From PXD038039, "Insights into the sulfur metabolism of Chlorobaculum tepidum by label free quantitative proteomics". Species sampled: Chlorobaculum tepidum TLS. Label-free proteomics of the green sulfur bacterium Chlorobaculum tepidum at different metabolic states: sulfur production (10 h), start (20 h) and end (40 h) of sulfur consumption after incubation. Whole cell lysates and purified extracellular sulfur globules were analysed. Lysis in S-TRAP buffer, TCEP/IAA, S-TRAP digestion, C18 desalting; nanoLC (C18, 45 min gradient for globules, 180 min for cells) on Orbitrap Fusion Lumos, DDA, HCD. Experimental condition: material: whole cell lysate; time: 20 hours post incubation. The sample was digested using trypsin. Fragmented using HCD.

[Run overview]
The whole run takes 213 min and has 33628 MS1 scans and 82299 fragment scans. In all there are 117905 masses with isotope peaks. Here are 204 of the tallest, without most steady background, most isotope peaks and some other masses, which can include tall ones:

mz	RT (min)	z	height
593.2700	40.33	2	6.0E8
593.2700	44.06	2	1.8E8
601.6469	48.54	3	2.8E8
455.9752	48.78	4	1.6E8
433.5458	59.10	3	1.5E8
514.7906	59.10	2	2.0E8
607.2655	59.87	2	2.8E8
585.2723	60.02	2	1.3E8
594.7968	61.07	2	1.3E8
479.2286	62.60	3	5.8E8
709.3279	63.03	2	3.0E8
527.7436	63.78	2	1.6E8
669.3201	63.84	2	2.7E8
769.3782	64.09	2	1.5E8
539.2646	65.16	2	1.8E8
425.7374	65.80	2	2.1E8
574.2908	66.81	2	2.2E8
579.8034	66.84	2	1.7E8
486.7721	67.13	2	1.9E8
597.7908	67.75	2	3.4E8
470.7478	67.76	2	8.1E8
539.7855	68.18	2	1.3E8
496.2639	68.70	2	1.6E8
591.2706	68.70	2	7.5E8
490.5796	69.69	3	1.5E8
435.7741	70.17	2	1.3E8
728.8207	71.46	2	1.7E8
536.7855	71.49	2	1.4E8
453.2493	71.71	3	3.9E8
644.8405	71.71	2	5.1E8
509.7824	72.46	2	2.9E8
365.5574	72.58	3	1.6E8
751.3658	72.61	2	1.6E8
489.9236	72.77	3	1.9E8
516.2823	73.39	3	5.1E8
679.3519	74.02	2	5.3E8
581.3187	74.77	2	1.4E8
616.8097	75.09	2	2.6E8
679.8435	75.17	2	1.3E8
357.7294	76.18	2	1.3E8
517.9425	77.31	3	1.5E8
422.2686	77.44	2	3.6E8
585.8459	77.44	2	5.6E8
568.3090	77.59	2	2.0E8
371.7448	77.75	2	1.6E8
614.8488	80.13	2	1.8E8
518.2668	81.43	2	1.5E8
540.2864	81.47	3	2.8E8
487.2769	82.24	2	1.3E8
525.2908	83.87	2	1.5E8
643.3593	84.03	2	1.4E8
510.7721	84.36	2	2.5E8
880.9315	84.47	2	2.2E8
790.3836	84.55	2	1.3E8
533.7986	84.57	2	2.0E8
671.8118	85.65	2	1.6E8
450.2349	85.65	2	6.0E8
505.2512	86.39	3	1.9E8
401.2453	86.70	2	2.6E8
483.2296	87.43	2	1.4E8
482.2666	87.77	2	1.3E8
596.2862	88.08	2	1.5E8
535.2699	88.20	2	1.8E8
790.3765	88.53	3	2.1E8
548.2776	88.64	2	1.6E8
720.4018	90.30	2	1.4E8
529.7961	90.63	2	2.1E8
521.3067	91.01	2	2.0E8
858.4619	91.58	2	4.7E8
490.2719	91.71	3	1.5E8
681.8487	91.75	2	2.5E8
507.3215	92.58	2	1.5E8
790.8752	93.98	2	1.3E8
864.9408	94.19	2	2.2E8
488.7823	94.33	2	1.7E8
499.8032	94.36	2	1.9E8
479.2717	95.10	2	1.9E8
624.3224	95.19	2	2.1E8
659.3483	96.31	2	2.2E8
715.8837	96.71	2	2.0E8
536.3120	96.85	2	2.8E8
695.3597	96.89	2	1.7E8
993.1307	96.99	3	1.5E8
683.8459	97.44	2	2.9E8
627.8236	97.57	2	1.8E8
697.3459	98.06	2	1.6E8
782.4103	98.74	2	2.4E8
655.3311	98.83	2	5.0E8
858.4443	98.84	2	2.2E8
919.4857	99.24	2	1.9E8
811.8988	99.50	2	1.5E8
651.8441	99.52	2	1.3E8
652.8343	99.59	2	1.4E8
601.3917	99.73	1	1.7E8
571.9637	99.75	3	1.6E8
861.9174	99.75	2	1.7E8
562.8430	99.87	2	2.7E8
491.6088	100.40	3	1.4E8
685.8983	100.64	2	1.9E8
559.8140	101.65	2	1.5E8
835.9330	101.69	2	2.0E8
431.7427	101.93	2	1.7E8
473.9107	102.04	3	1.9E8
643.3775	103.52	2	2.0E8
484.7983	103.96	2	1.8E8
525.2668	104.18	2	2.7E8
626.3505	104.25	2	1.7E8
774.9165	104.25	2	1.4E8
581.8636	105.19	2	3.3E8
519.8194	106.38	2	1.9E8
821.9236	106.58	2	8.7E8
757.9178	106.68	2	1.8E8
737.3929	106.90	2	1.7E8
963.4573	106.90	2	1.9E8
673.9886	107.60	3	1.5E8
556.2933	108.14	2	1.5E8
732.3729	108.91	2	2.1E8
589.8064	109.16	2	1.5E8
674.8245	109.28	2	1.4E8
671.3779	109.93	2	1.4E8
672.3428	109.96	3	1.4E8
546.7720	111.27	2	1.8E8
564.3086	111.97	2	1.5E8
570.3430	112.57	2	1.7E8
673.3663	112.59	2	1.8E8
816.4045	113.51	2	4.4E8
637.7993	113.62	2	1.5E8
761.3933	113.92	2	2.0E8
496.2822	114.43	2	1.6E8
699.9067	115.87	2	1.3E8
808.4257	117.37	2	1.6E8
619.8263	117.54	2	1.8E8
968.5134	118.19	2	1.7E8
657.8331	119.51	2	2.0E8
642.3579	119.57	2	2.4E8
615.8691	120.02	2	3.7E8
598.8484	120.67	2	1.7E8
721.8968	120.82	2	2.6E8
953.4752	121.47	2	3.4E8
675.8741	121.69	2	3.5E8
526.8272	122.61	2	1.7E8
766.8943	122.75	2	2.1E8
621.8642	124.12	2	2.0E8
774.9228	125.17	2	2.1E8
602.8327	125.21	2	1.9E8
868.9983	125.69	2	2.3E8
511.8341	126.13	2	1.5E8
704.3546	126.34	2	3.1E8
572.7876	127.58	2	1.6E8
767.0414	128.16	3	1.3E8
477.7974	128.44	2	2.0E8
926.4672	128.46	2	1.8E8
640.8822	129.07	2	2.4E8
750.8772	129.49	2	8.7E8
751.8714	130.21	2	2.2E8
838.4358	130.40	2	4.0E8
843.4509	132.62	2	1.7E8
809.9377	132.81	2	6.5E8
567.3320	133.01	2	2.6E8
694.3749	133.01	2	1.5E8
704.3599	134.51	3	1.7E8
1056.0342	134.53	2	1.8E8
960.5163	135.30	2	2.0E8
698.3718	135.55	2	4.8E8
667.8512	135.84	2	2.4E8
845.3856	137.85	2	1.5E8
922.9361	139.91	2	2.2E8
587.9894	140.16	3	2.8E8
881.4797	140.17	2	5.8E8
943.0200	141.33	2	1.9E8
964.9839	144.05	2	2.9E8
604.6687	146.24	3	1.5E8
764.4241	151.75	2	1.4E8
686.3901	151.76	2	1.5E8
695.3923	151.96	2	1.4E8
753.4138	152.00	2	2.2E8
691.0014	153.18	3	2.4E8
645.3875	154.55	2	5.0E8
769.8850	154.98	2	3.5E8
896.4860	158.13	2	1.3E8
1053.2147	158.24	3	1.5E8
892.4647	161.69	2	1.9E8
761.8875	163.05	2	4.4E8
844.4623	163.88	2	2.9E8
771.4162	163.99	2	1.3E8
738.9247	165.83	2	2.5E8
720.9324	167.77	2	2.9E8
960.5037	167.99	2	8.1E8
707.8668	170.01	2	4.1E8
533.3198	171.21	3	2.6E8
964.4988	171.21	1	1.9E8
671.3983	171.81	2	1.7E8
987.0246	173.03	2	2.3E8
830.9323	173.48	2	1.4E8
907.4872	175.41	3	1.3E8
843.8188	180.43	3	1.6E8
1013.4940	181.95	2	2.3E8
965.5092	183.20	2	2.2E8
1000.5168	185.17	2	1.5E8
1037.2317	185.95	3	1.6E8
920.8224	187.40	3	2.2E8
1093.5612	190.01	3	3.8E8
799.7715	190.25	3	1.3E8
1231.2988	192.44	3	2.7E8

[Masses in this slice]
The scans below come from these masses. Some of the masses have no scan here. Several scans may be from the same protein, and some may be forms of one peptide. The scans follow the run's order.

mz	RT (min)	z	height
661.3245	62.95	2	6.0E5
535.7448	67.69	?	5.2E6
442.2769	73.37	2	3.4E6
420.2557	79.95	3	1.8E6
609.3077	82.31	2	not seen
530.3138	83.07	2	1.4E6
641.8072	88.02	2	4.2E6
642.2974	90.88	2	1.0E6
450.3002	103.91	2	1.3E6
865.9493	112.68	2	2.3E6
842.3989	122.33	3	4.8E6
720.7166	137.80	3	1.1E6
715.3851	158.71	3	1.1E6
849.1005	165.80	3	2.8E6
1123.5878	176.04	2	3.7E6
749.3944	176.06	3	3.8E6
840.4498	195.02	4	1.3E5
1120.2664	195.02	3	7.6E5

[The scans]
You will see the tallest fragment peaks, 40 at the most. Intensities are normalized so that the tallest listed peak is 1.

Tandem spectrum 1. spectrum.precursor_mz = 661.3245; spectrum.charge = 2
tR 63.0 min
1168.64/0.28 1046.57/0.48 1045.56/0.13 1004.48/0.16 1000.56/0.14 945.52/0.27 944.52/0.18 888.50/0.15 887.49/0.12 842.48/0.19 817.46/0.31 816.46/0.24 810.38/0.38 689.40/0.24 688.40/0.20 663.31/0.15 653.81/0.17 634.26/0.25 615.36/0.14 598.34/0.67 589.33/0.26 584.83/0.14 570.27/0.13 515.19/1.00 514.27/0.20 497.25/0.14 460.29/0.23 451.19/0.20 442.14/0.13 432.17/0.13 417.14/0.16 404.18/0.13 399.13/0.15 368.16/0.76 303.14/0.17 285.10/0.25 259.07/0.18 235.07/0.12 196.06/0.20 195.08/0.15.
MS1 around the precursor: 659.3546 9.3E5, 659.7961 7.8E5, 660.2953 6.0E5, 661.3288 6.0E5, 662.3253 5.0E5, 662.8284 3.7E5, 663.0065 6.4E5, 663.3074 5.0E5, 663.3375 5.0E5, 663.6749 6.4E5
Putative peptide: EM(+15.99)TGAQVEATIR [99%]
Assigned peaks: y4+ 460.29, y5+ 589.33, y6+ 688.40, y7+ 816.46, y8+ 887.49, y9+ 944.52, y10+ 1045.56, b2-H2O+ 259.07, b4-H2O+ 417.14

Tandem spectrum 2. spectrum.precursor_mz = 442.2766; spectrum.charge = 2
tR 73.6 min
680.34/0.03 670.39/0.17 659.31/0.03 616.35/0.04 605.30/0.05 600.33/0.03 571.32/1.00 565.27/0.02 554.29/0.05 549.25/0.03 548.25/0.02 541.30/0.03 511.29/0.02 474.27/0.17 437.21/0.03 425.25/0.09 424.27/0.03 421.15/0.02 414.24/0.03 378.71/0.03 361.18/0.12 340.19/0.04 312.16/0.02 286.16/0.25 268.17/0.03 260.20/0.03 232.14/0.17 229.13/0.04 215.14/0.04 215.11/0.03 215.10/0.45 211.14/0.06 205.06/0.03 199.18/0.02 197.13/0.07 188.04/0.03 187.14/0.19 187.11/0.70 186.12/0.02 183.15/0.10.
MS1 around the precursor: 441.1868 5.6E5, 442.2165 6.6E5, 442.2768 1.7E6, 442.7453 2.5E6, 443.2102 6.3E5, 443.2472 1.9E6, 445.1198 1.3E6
Putative peptide: no peptide assigned

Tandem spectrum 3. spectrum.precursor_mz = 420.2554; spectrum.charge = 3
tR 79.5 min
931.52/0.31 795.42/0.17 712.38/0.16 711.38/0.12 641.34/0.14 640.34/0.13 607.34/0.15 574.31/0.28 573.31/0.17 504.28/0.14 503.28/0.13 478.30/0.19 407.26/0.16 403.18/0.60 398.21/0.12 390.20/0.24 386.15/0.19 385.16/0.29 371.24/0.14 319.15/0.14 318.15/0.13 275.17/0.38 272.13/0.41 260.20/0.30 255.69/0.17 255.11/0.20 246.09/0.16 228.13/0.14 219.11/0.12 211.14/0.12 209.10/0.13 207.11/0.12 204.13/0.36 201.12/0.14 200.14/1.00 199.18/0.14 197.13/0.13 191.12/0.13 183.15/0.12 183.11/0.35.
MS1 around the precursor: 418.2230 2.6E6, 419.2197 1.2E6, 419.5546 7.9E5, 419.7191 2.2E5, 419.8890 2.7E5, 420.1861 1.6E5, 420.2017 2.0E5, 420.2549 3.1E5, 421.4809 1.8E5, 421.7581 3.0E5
Putative peptide: AKKPLNEAFLK [99%]
Assigned peaks: y2+ 260.20, y3+ 407.26, y3++ 204.13, y4+ 478.30, y5+ 607.34, y8+ 931.52, b2+ 200.14, b2-NH3+ 183.11

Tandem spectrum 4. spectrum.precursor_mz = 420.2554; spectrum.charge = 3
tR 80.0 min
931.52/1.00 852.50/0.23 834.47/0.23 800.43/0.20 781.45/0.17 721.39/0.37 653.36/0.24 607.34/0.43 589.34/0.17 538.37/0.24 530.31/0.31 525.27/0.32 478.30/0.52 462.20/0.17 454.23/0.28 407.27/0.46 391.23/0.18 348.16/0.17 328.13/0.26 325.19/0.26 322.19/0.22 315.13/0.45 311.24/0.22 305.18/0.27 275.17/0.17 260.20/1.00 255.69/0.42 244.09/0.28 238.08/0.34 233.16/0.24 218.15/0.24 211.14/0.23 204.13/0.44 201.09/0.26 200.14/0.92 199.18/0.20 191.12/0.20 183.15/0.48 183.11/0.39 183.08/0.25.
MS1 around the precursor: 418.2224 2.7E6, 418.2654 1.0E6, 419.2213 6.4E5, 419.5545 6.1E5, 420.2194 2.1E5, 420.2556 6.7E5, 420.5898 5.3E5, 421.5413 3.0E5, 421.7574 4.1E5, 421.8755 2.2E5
Same precursor as scan 3. Recurring here: that scan's b2+, y2+, y3+, y3++, y4+, y5+ and y8+.
Putative peptide: AKKPLNEAFLK [99%]
Assigned peaks: y2+ 260.20, y3+ 407.27, y3++ 204.13, y4+ 478.30, y5+ 607.34, y6+ 721.39, y7+ 834.47, y8+ 931.52, y9++ 530.31, b2+ 200.14, b5+ 538.37, b7+ 781.45, b7++ 391.23, b8+ 852.50, y5-H2O+ 589.34, b2-NH3+ 183.11, internal EA-H2O 183.08, internal PL-CO 183.15, internal EA 201.09, internal PL 211.14, internal NE 244.09, internal NEA 315.13, internal PLN 325.19, internal EAF 348.16, internal PLNE 454.23, internal NEAF 462.20, internal PLNEA 525.27

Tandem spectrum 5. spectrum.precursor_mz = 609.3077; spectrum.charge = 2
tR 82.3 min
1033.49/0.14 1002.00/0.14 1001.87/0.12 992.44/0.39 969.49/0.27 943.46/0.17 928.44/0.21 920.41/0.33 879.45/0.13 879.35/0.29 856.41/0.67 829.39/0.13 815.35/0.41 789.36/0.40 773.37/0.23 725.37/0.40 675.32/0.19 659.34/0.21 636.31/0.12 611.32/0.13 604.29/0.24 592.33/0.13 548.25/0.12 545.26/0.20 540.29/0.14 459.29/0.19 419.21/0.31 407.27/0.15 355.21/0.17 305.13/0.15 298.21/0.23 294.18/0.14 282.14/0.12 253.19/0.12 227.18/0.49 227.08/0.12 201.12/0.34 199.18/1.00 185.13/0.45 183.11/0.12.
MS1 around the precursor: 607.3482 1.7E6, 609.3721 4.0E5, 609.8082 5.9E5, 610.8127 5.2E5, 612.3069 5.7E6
Putative peptide: ALIMNAANPM(+15.99)R [99%]
Assigned peaks: y3+ 419.21, y5+ 604.29, y7+ 789.36, y8+ 920.41, y9+ 1033.49, b2+ 185.13, b3+ 298.21, y2-NH3+ 305.13, y3-CH4SO+ 355.21, y5-CH4SO+ 540.29, y6-CH4SO+ 611.32, y7-CH4SO+ 725.37, y8-CH4SO+ 856.41, y9-CH4SO+ 969.49

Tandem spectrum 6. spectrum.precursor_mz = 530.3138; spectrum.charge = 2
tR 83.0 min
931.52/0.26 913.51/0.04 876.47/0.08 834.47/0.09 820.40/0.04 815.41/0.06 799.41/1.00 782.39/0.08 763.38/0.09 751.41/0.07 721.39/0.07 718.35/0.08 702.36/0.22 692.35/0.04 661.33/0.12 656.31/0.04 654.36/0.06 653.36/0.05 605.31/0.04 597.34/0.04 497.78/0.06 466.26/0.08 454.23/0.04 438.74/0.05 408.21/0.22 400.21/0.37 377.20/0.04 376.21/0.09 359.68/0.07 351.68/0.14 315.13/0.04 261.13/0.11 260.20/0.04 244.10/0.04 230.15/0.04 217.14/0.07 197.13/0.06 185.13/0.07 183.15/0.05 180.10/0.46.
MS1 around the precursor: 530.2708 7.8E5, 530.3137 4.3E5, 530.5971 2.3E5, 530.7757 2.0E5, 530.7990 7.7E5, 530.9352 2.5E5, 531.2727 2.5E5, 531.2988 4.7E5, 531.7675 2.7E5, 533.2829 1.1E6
Relative to scan 4, the neutral mass is about 199.13 Da lighter. The peaks in common include scan 4's y2+, y6+, y7+ and y8+. Moved by the same mass: that scan's b8+ to 653.36 (b6+ here).
Putative peptide: KPLNEAFLK [90%]
Assigned peaks: y2+ 260.20, y6+ 721.39, y7+ 834.47, y8+ 931.52, y8++ 466.26, b6+ 653.36, b8+ 913.51
Apparently also in the isolation window: IM(+15.99)PPVEAMR (2+), giving b2+ 261.13, y3+ 377.20, y5+ 605.31, y6+ 702.36, y7+ 799.41

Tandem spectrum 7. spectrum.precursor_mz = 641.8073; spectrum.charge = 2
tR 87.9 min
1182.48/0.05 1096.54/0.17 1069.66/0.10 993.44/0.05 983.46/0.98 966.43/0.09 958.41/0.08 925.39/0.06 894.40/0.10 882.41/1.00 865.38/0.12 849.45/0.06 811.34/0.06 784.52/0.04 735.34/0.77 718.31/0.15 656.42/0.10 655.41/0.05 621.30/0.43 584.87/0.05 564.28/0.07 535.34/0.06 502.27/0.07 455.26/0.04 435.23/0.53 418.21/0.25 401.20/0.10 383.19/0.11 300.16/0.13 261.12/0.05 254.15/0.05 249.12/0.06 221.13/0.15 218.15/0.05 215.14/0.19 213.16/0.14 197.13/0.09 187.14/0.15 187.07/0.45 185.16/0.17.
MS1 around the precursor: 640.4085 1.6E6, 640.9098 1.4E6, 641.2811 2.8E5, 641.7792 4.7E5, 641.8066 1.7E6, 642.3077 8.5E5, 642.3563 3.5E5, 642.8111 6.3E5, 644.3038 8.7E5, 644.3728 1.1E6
Putative peptide: GELTFNGEPYR [99%]
Assigned peaks: y3+ 435.23, y4+ 564.28, y5+ 621.30, y6+ 735.34, y7+ 882.41, y8+ 983.46, y9+ 1096.54, b2+ 187.07, b3+ 300.16, b4+ 401.20, y3-NH3+ 418.21, y6-NH3+ 718.31, y7-NH3+ 865.38, y8-NH3+ 966.43, b4-H2O+ 383.19, internal LT-CO 187.14, internal LT-H2O 197.13, internal LT 215.14, internal TF-CO 221.13, internal TF 249.12, internal PY 261.12

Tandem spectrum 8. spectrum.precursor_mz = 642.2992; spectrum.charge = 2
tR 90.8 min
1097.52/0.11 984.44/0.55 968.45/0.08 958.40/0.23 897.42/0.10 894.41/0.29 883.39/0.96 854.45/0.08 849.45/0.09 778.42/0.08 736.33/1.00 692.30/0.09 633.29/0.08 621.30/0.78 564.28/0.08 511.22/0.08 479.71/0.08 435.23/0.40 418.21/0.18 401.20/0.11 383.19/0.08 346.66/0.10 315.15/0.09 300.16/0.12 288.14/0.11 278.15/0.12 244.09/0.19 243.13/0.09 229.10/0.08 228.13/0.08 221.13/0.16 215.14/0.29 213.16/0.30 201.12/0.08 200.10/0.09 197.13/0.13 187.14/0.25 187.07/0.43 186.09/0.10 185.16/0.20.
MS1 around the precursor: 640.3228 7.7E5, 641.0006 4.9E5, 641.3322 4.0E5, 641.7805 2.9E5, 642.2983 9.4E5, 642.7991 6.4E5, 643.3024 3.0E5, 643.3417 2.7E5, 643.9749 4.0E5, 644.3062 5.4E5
Compared with scan 7, the neutral mass is about 0.98 Da heavier. Shared peaks include scan 7's b2+, b3+, b4+, y3+, y4+ and y5+. Moved by the same mass: that scan's y6+ to 736.33, y7+ to 883.39, y8+ to 984.44, y9+ to 1097.52.
Putative peptide: GELTFN(+0.98)GEPYR [99%]
Assigned peaks: y3+ 435.23, y4+ 564.28, y5+ 621.30, y6+ 736.33, y7+ 883.39, y8+ 984.44, y9+ 1097.52, b2+ 187.07, b3+ 300.16, b4+ 401.20, y3-NH3+ 418.21, b4-H2O+ 383.19, parent-H2O++ 633.29, internal LT-CO 187.14, internal LT-H2O 197.13, internal LT 215.14, internal EL 243.13

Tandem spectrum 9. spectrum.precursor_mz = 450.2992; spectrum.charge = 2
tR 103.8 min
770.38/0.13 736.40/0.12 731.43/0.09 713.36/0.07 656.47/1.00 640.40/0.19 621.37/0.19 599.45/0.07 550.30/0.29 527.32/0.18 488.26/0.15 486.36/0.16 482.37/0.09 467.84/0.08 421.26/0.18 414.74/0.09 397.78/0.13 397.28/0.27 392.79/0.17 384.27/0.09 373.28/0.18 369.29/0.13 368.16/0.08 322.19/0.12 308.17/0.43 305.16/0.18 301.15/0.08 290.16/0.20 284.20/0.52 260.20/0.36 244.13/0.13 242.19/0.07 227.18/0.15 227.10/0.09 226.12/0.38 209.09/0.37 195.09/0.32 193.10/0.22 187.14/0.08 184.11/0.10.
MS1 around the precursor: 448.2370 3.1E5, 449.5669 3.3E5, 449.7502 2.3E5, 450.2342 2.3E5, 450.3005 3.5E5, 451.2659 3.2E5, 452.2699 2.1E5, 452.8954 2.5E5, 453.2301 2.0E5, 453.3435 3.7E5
Putative peptide: DKGLLLLK [99%]
Assigned peaks: y2+ 260.20, y3+ 373.28, y4+ 486.36, y5+ 599.45, y6+ 656.47, y7++ 392.79, b2+ 244.13, b3+ 301.15, b5+ 527.32, b6+ 640.40, y2-H2O+ 242.19, y7-NH3++ 384.27, b2-H2O+ 226.12, b2-NH3+ 227.10, internal GLL 284.20, internal GLLL 397.28
Apparently also in the isolation window: HGIPTAGYEVFR (3+), giving b2+ 195.09, b3+ 308.17, y2+ 322.19, y3+ 421.26, y4+ 550.30, y5+ 713.36, y6+ 770.38

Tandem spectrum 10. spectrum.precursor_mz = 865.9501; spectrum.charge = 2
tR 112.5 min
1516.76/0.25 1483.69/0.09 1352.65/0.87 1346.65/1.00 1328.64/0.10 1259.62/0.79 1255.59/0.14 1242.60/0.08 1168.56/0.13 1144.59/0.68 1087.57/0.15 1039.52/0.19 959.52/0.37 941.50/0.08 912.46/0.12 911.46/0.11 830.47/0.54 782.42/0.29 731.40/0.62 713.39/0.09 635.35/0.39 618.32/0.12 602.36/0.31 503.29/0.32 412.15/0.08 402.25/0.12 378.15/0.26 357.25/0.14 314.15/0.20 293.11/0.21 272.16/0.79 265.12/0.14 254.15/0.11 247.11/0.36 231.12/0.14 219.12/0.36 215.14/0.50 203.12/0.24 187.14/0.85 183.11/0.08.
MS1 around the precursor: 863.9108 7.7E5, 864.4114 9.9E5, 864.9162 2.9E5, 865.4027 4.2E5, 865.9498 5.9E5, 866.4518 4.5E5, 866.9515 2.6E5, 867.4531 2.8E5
Putative peptide: TLGLSN(+0.98)GQEVEVTNLR [99%]
Assigned peaks: y3+ 402.25, y4+ 503.29, y5+ 602.36, y6+ 731.40, y7+ 830.47, y8+ 959.52, y9+ 1087.57, y10+ 1144.59, y11+ 1259.62, y12+ 1346.65, y14+ 1516.76, b2+ 215.14, b3+ 272.16, y6-H2O+ 713.39, y8-H2O+ 941.50, y11-NH3+ 1242.60, y12-H2O+ 1328.64, b3-H2O+ 254.15, a2+ 187.14

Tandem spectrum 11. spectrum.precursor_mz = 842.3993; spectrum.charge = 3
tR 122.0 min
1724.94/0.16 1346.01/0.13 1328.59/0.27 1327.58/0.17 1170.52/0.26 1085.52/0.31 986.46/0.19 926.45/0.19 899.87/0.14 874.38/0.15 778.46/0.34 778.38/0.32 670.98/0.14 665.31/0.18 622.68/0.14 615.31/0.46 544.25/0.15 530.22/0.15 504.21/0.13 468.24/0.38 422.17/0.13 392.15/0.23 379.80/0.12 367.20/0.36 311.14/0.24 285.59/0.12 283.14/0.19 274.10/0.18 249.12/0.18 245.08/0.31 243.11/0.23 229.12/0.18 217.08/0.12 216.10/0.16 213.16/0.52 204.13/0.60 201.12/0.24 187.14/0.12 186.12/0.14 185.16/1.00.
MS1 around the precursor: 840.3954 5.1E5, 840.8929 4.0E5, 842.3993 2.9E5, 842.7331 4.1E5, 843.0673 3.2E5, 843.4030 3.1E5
Putative peptide: VLTNQGDKNDLSADEFYFTYGK [90%]
Assigned peaks: y2+ 204.13, y3+ 367.20, y4+ 468.24, y5+ 615.31, y6+ 778.38, y11+ 1327.58, b2+ 213.16, b10+ 1085.52, y2-H2O+ 186.12, a2+ 185.16, internal LS 201.12, internal TN 216.10, internal DE-CO 217.08, internal DL 229.12, internal NQ 243.11, internal DE 245.08, internal FT 249.12, internal SAD 274.10, internal FY-CO 283.14, internal FY 311.14, internal DEF 392.15

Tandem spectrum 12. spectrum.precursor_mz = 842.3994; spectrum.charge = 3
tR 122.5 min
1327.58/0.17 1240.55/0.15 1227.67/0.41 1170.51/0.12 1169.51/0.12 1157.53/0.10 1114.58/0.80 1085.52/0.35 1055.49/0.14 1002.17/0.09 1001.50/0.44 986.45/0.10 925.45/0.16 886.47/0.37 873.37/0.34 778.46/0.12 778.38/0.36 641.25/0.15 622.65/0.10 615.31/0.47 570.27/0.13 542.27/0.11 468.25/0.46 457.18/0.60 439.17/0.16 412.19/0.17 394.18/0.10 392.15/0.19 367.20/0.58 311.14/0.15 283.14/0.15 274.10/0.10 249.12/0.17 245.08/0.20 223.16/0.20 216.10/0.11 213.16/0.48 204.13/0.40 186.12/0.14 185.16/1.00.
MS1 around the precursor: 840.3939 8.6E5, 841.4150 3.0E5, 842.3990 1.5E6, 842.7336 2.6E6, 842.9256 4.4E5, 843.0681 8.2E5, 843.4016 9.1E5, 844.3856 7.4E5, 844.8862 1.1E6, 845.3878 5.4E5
The same precursor as scan 11. The peaks in common include scan 11's b2+, b10+, y2+, y3+, y4+, y5+, y6+ and y11+.
Putative peptide: VLTNQGDKNDLSADEFYFTYGK [99%]
Assigned peaks: y2+ 204.13, y3+ 367.20, y4+ 468.25, y5+ 615.31, y6+ 778.38, y7+ 925.45, y9+ 1169.51, y10+ 1240.55, y11+ 1327.58, b2+ 213.16, b10+ 1085.52, y2-H2O+ 186.12, a2+ 185.16, internal TN 216.10, internal DE 245.08, internal FT 249.12, internal SAD 274.10, internal FY-CO 283.14, internal FY 311.14, internal DEF 392.15, internal YFT-H2O 394.18, internal YFT 412.19, y9+ 13C 1170.51

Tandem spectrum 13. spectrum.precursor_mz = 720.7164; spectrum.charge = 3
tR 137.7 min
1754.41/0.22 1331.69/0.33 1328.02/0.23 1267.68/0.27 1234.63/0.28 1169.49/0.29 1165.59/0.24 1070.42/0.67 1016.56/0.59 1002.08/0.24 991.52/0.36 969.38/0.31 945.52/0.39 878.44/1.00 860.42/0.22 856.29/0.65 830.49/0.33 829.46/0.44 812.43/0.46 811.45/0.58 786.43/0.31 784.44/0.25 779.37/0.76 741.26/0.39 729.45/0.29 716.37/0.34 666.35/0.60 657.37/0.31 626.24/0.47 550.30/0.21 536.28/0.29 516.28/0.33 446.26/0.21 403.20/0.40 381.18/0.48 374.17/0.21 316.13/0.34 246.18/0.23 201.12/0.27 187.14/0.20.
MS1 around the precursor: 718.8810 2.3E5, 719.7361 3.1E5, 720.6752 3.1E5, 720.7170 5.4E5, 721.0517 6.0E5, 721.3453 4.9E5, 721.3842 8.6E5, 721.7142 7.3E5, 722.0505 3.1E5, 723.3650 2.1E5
Putative peptide: QGKPSAFLPAM(+15.99)ADTGLLEAVK [90%]
Assigned peaks: y2+ 246.18, y4+ 446.26, y7+ 729.45, y8+ 830.49, y9+ 945.52, y10+ 1016.56, y12+ 1234.63, y13+ 1331.69, y13++ 666.35, b7+ 716.37, b8+ 829.46, y13-CH4SO+ 1267.68, b8-H2O+ 811.45, b8-NH3+ 812.43, internal PAM(+15.99) 316.13, internal PSAF 403.20, internal PSAFL 516.28

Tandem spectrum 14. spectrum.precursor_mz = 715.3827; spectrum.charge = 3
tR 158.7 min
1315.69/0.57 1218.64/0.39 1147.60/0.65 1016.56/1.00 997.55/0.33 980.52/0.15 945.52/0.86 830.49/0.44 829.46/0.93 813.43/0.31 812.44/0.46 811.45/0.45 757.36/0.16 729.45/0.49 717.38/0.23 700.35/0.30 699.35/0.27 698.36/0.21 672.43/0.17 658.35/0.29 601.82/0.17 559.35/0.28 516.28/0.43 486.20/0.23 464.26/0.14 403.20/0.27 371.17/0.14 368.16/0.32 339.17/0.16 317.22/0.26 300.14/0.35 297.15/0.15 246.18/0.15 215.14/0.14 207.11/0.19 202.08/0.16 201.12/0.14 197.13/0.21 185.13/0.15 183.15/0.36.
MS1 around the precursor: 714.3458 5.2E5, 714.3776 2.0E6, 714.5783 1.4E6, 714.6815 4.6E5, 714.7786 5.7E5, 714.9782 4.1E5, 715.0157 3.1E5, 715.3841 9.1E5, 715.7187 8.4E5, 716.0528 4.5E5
Against scan 13, the neutral mass is about 16.00 Da lighter. The peaks in common include scan 13's b8+, y2+, y7+, y9+ and y10+. Shifted by that mass, divided by the ion's charge: scan 13's y12+ to 1218.64, y13+ to 1315.69, y13++ to 658.35.
Putative peptide: QGKPSAFLPAMADTGLLEAVK [99%]
Assigned peaks: y2+ 246.18, y3+ 317.22, y5+ 559.35, y6+ 672.43, y7+ 729.45, y9+ 945.52, y10+ 1016.56, y11+ 1147.60, y12+ 1218.64, y13+ 1315.69, y13++ 658.35, b8+ 829.46, b10+ 997.55, y9-H2O++ 464.26, b3-NH3+ 297.15, b7-H2O+ 698.36, b7-NH3+ 699.35, b8-H2O+ 811.45, b8-NH3+ 812.44, b10-NH3+ 980.52, internal PAM 300.14, internal PAMA 371.17, internal PSAF 403.20, internal PAMAD 486.20, internal PSAFL 516.28

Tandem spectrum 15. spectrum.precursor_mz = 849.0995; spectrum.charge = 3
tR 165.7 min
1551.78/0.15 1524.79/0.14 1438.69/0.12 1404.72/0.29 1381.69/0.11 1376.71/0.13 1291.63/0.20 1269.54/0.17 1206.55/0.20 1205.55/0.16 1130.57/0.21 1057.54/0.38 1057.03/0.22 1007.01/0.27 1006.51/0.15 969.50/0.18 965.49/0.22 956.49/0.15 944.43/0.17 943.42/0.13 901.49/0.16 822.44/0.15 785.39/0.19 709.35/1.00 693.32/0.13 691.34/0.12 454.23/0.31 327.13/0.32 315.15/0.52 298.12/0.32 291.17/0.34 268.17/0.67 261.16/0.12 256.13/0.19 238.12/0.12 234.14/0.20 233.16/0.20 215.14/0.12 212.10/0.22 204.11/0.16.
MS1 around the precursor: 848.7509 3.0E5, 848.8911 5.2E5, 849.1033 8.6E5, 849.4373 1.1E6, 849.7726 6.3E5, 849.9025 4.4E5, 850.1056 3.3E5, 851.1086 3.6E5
Putative peptide: ATLFTTEMIRPDTVFLPSAYGSK [90%]
Assigned peaks: y2+ 234.14, y3+ 291.17, y4+ 454.23, y7+ 709.35, y8+ 822.44, y9+ 969.50, y13+ 1381.69, y18++ 1006.51, y19++ 1057.03, y20++ 1130.57, b3-H2O+ 268.17, internal TL 215.14, internal LF-CO 233.16, internal PSA-H2O 238.12, internal PSA 256.13, internal LF 261.16, y18++ 13C 1007.01, y19++ 13C 1057.54

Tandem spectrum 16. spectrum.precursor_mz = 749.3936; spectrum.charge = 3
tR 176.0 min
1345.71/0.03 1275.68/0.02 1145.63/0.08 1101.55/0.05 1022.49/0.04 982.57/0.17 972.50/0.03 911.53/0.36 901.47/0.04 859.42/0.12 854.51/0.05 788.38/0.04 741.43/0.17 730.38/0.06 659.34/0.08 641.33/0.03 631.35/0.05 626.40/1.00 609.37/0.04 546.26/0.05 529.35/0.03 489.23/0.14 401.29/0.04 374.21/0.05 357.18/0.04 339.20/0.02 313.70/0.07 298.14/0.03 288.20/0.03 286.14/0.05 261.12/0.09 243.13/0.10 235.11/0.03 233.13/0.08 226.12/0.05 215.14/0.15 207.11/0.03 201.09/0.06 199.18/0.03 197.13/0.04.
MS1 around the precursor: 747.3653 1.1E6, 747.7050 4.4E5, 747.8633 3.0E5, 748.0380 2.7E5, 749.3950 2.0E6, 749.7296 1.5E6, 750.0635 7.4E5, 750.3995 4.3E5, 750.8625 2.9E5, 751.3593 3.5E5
Putative peptide: LEPYLDGIAEYAGLDPQLLR [99%]
Assigned peaks: y2+ 288.20, y3+ 401.29, y4+ 529.35, y5+ 626.40, y5++ 313.70, y6+ 741.43, y7+ 854.51, y8+ 911.53, y9+ 982.57, y10+ 1145.63, y12+ 1345.71, b2+ 243.13, b7+ 788.38, b8+ 901.47, b9+ 972.50, b10+ 1101.55, y5-NH3+ 609.37, a2+ 215.14, internal AE 201.09, internal YA-CO 207.11, internal PQ 226.12, internal PY-CO 233.13, internal YA 235.11, internal PY 261.12, internal LDG 286.14, internal PQL 339.20, internal DGIA 357.18, internal PYL 374.21, internal PYLD 489.23, internal PYLDG 546.26, internal PYLDGI 659.34

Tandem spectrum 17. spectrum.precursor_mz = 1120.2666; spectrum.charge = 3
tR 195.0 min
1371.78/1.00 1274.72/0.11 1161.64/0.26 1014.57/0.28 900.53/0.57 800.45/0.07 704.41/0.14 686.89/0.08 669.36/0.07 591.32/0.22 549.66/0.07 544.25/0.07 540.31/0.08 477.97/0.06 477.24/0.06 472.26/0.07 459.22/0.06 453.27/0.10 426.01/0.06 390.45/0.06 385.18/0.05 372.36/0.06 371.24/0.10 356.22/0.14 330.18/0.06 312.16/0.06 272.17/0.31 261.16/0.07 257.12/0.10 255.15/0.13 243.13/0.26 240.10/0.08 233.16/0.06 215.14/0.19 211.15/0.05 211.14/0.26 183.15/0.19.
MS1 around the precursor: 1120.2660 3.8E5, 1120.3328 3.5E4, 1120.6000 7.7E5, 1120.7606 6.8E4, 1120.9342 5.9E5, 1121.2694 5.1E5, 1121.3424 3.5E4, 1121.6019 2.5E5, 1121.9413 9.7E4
Putative peptide: LELFSPILESFAQQAGQQPLFNPVLGYVPR [90%]
Assigned peaks: y2+ 272.17, y3+ 371.24, y5+ 591.32, y6+ 704.41, y8+ 900.53, y9+ 1014.57, y10+ 1161.64, y11+ 1274.72, y12+ 1371.78, b2+ 243.13, b3+ 356.22, b7+ 800.45, y2-NH3+ 255.15, b6-H2O+ 669.36, a2+ 215.14, internal PI-CO 183.15, internal PI 211.14, internal LF-CO 233.16, internal QQ 257.12, internal LF 261.16, internal QQAG 385.18, internal PILE 453.27, internal PLFN 472.26

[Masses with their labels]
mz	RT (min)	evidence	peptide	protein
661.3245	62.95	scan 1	EM(+15.99)TGAQVEATIR	Polysulfide reductase, subunit A, putative (Q8KF36)
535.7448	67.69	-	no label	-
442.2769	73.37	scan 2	no label	-
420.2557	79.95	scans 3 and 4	AKKPLNEAFLK	Polysulfide reductase, subunit A, putative (Q8KF36)
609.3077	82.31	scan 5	ALIMNAANPM(+15.99)R	Polysulfide reductase, subunit A, putative (Q8KF36)
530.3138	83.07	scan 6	KPLNEAFLK	Polysulfide reductase, subunit A, putative (Q8KF36)
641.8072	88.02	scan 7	GELTFNGEPYR	Polysulfide reductase, subunit A, putative (Q8KF36)
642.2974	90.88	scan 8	GELTFN(+0.98)GEPYR	Polysulfide reductase, subunit A, putative (Q8KF36)
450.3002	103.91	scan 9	DKGLLLLK	Polysulfide reductase, subunit A, putative (Q8KF36)
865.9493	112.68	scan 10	TLGLSN(+0.98)GQEVEVTNLR	Polysulfide reductase, subunit A, putative (Q8KF36)
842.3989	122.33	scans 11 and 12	VLTNQGDKNDLSADEFYFTYGK	Polysulfide reductase, subunit A, putative (Q8KF36)
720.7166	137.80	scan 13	QGKPSAFLPAM(+15.99)ADTGLLEAVK	Polysulfide reductase, subunit A, putative (Q8KF36)
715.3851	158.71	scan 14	QGKPSAFLPAMADTGLLEAVK	Polysulfide reductase, subunit A, putative (Q8KF36)
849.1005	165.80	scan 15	ATLFTTEMIRPDTVFLPSAYGSK	Polysulfide reductase, subunit A, putative (Q8KF36)
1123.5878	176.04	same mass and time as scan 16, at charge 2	LEPYLDGIAEYAGLDPQLLR	Polysulfide reductase, subunit A, putative (Q8KF36)
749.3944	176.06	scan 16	LEPYLDGIAEYAGLDPQLLR	Polysulfide reductase, subunit A, putative (Q8KF36)
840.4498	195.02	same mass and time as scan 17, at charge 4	LELFSPILESFAQQAGQQPLFNPVLGYVPR	Polysulfide reductase, subunit A, putative (Q8KF36)
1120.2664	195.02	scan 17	LELFSPILESFAQQAGQQPLFNPVLGYVPR	Polysulfide reductase, subunit A, putative (Q8KF36)

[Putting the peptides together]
- Scans 1, 3, 4, 5, 6, 7, 8, 9, 10, 11, 12, 13, 14, 15, 16 and 17: 12 peptides of Polysulfide reductase, subunit A, putative (CT0496, Q8KF36). These scans cover residues 518-549, 552-562, 654-673, 682-692, 709-728, 752-803, 842-857 and 864-886 of its 929 residues.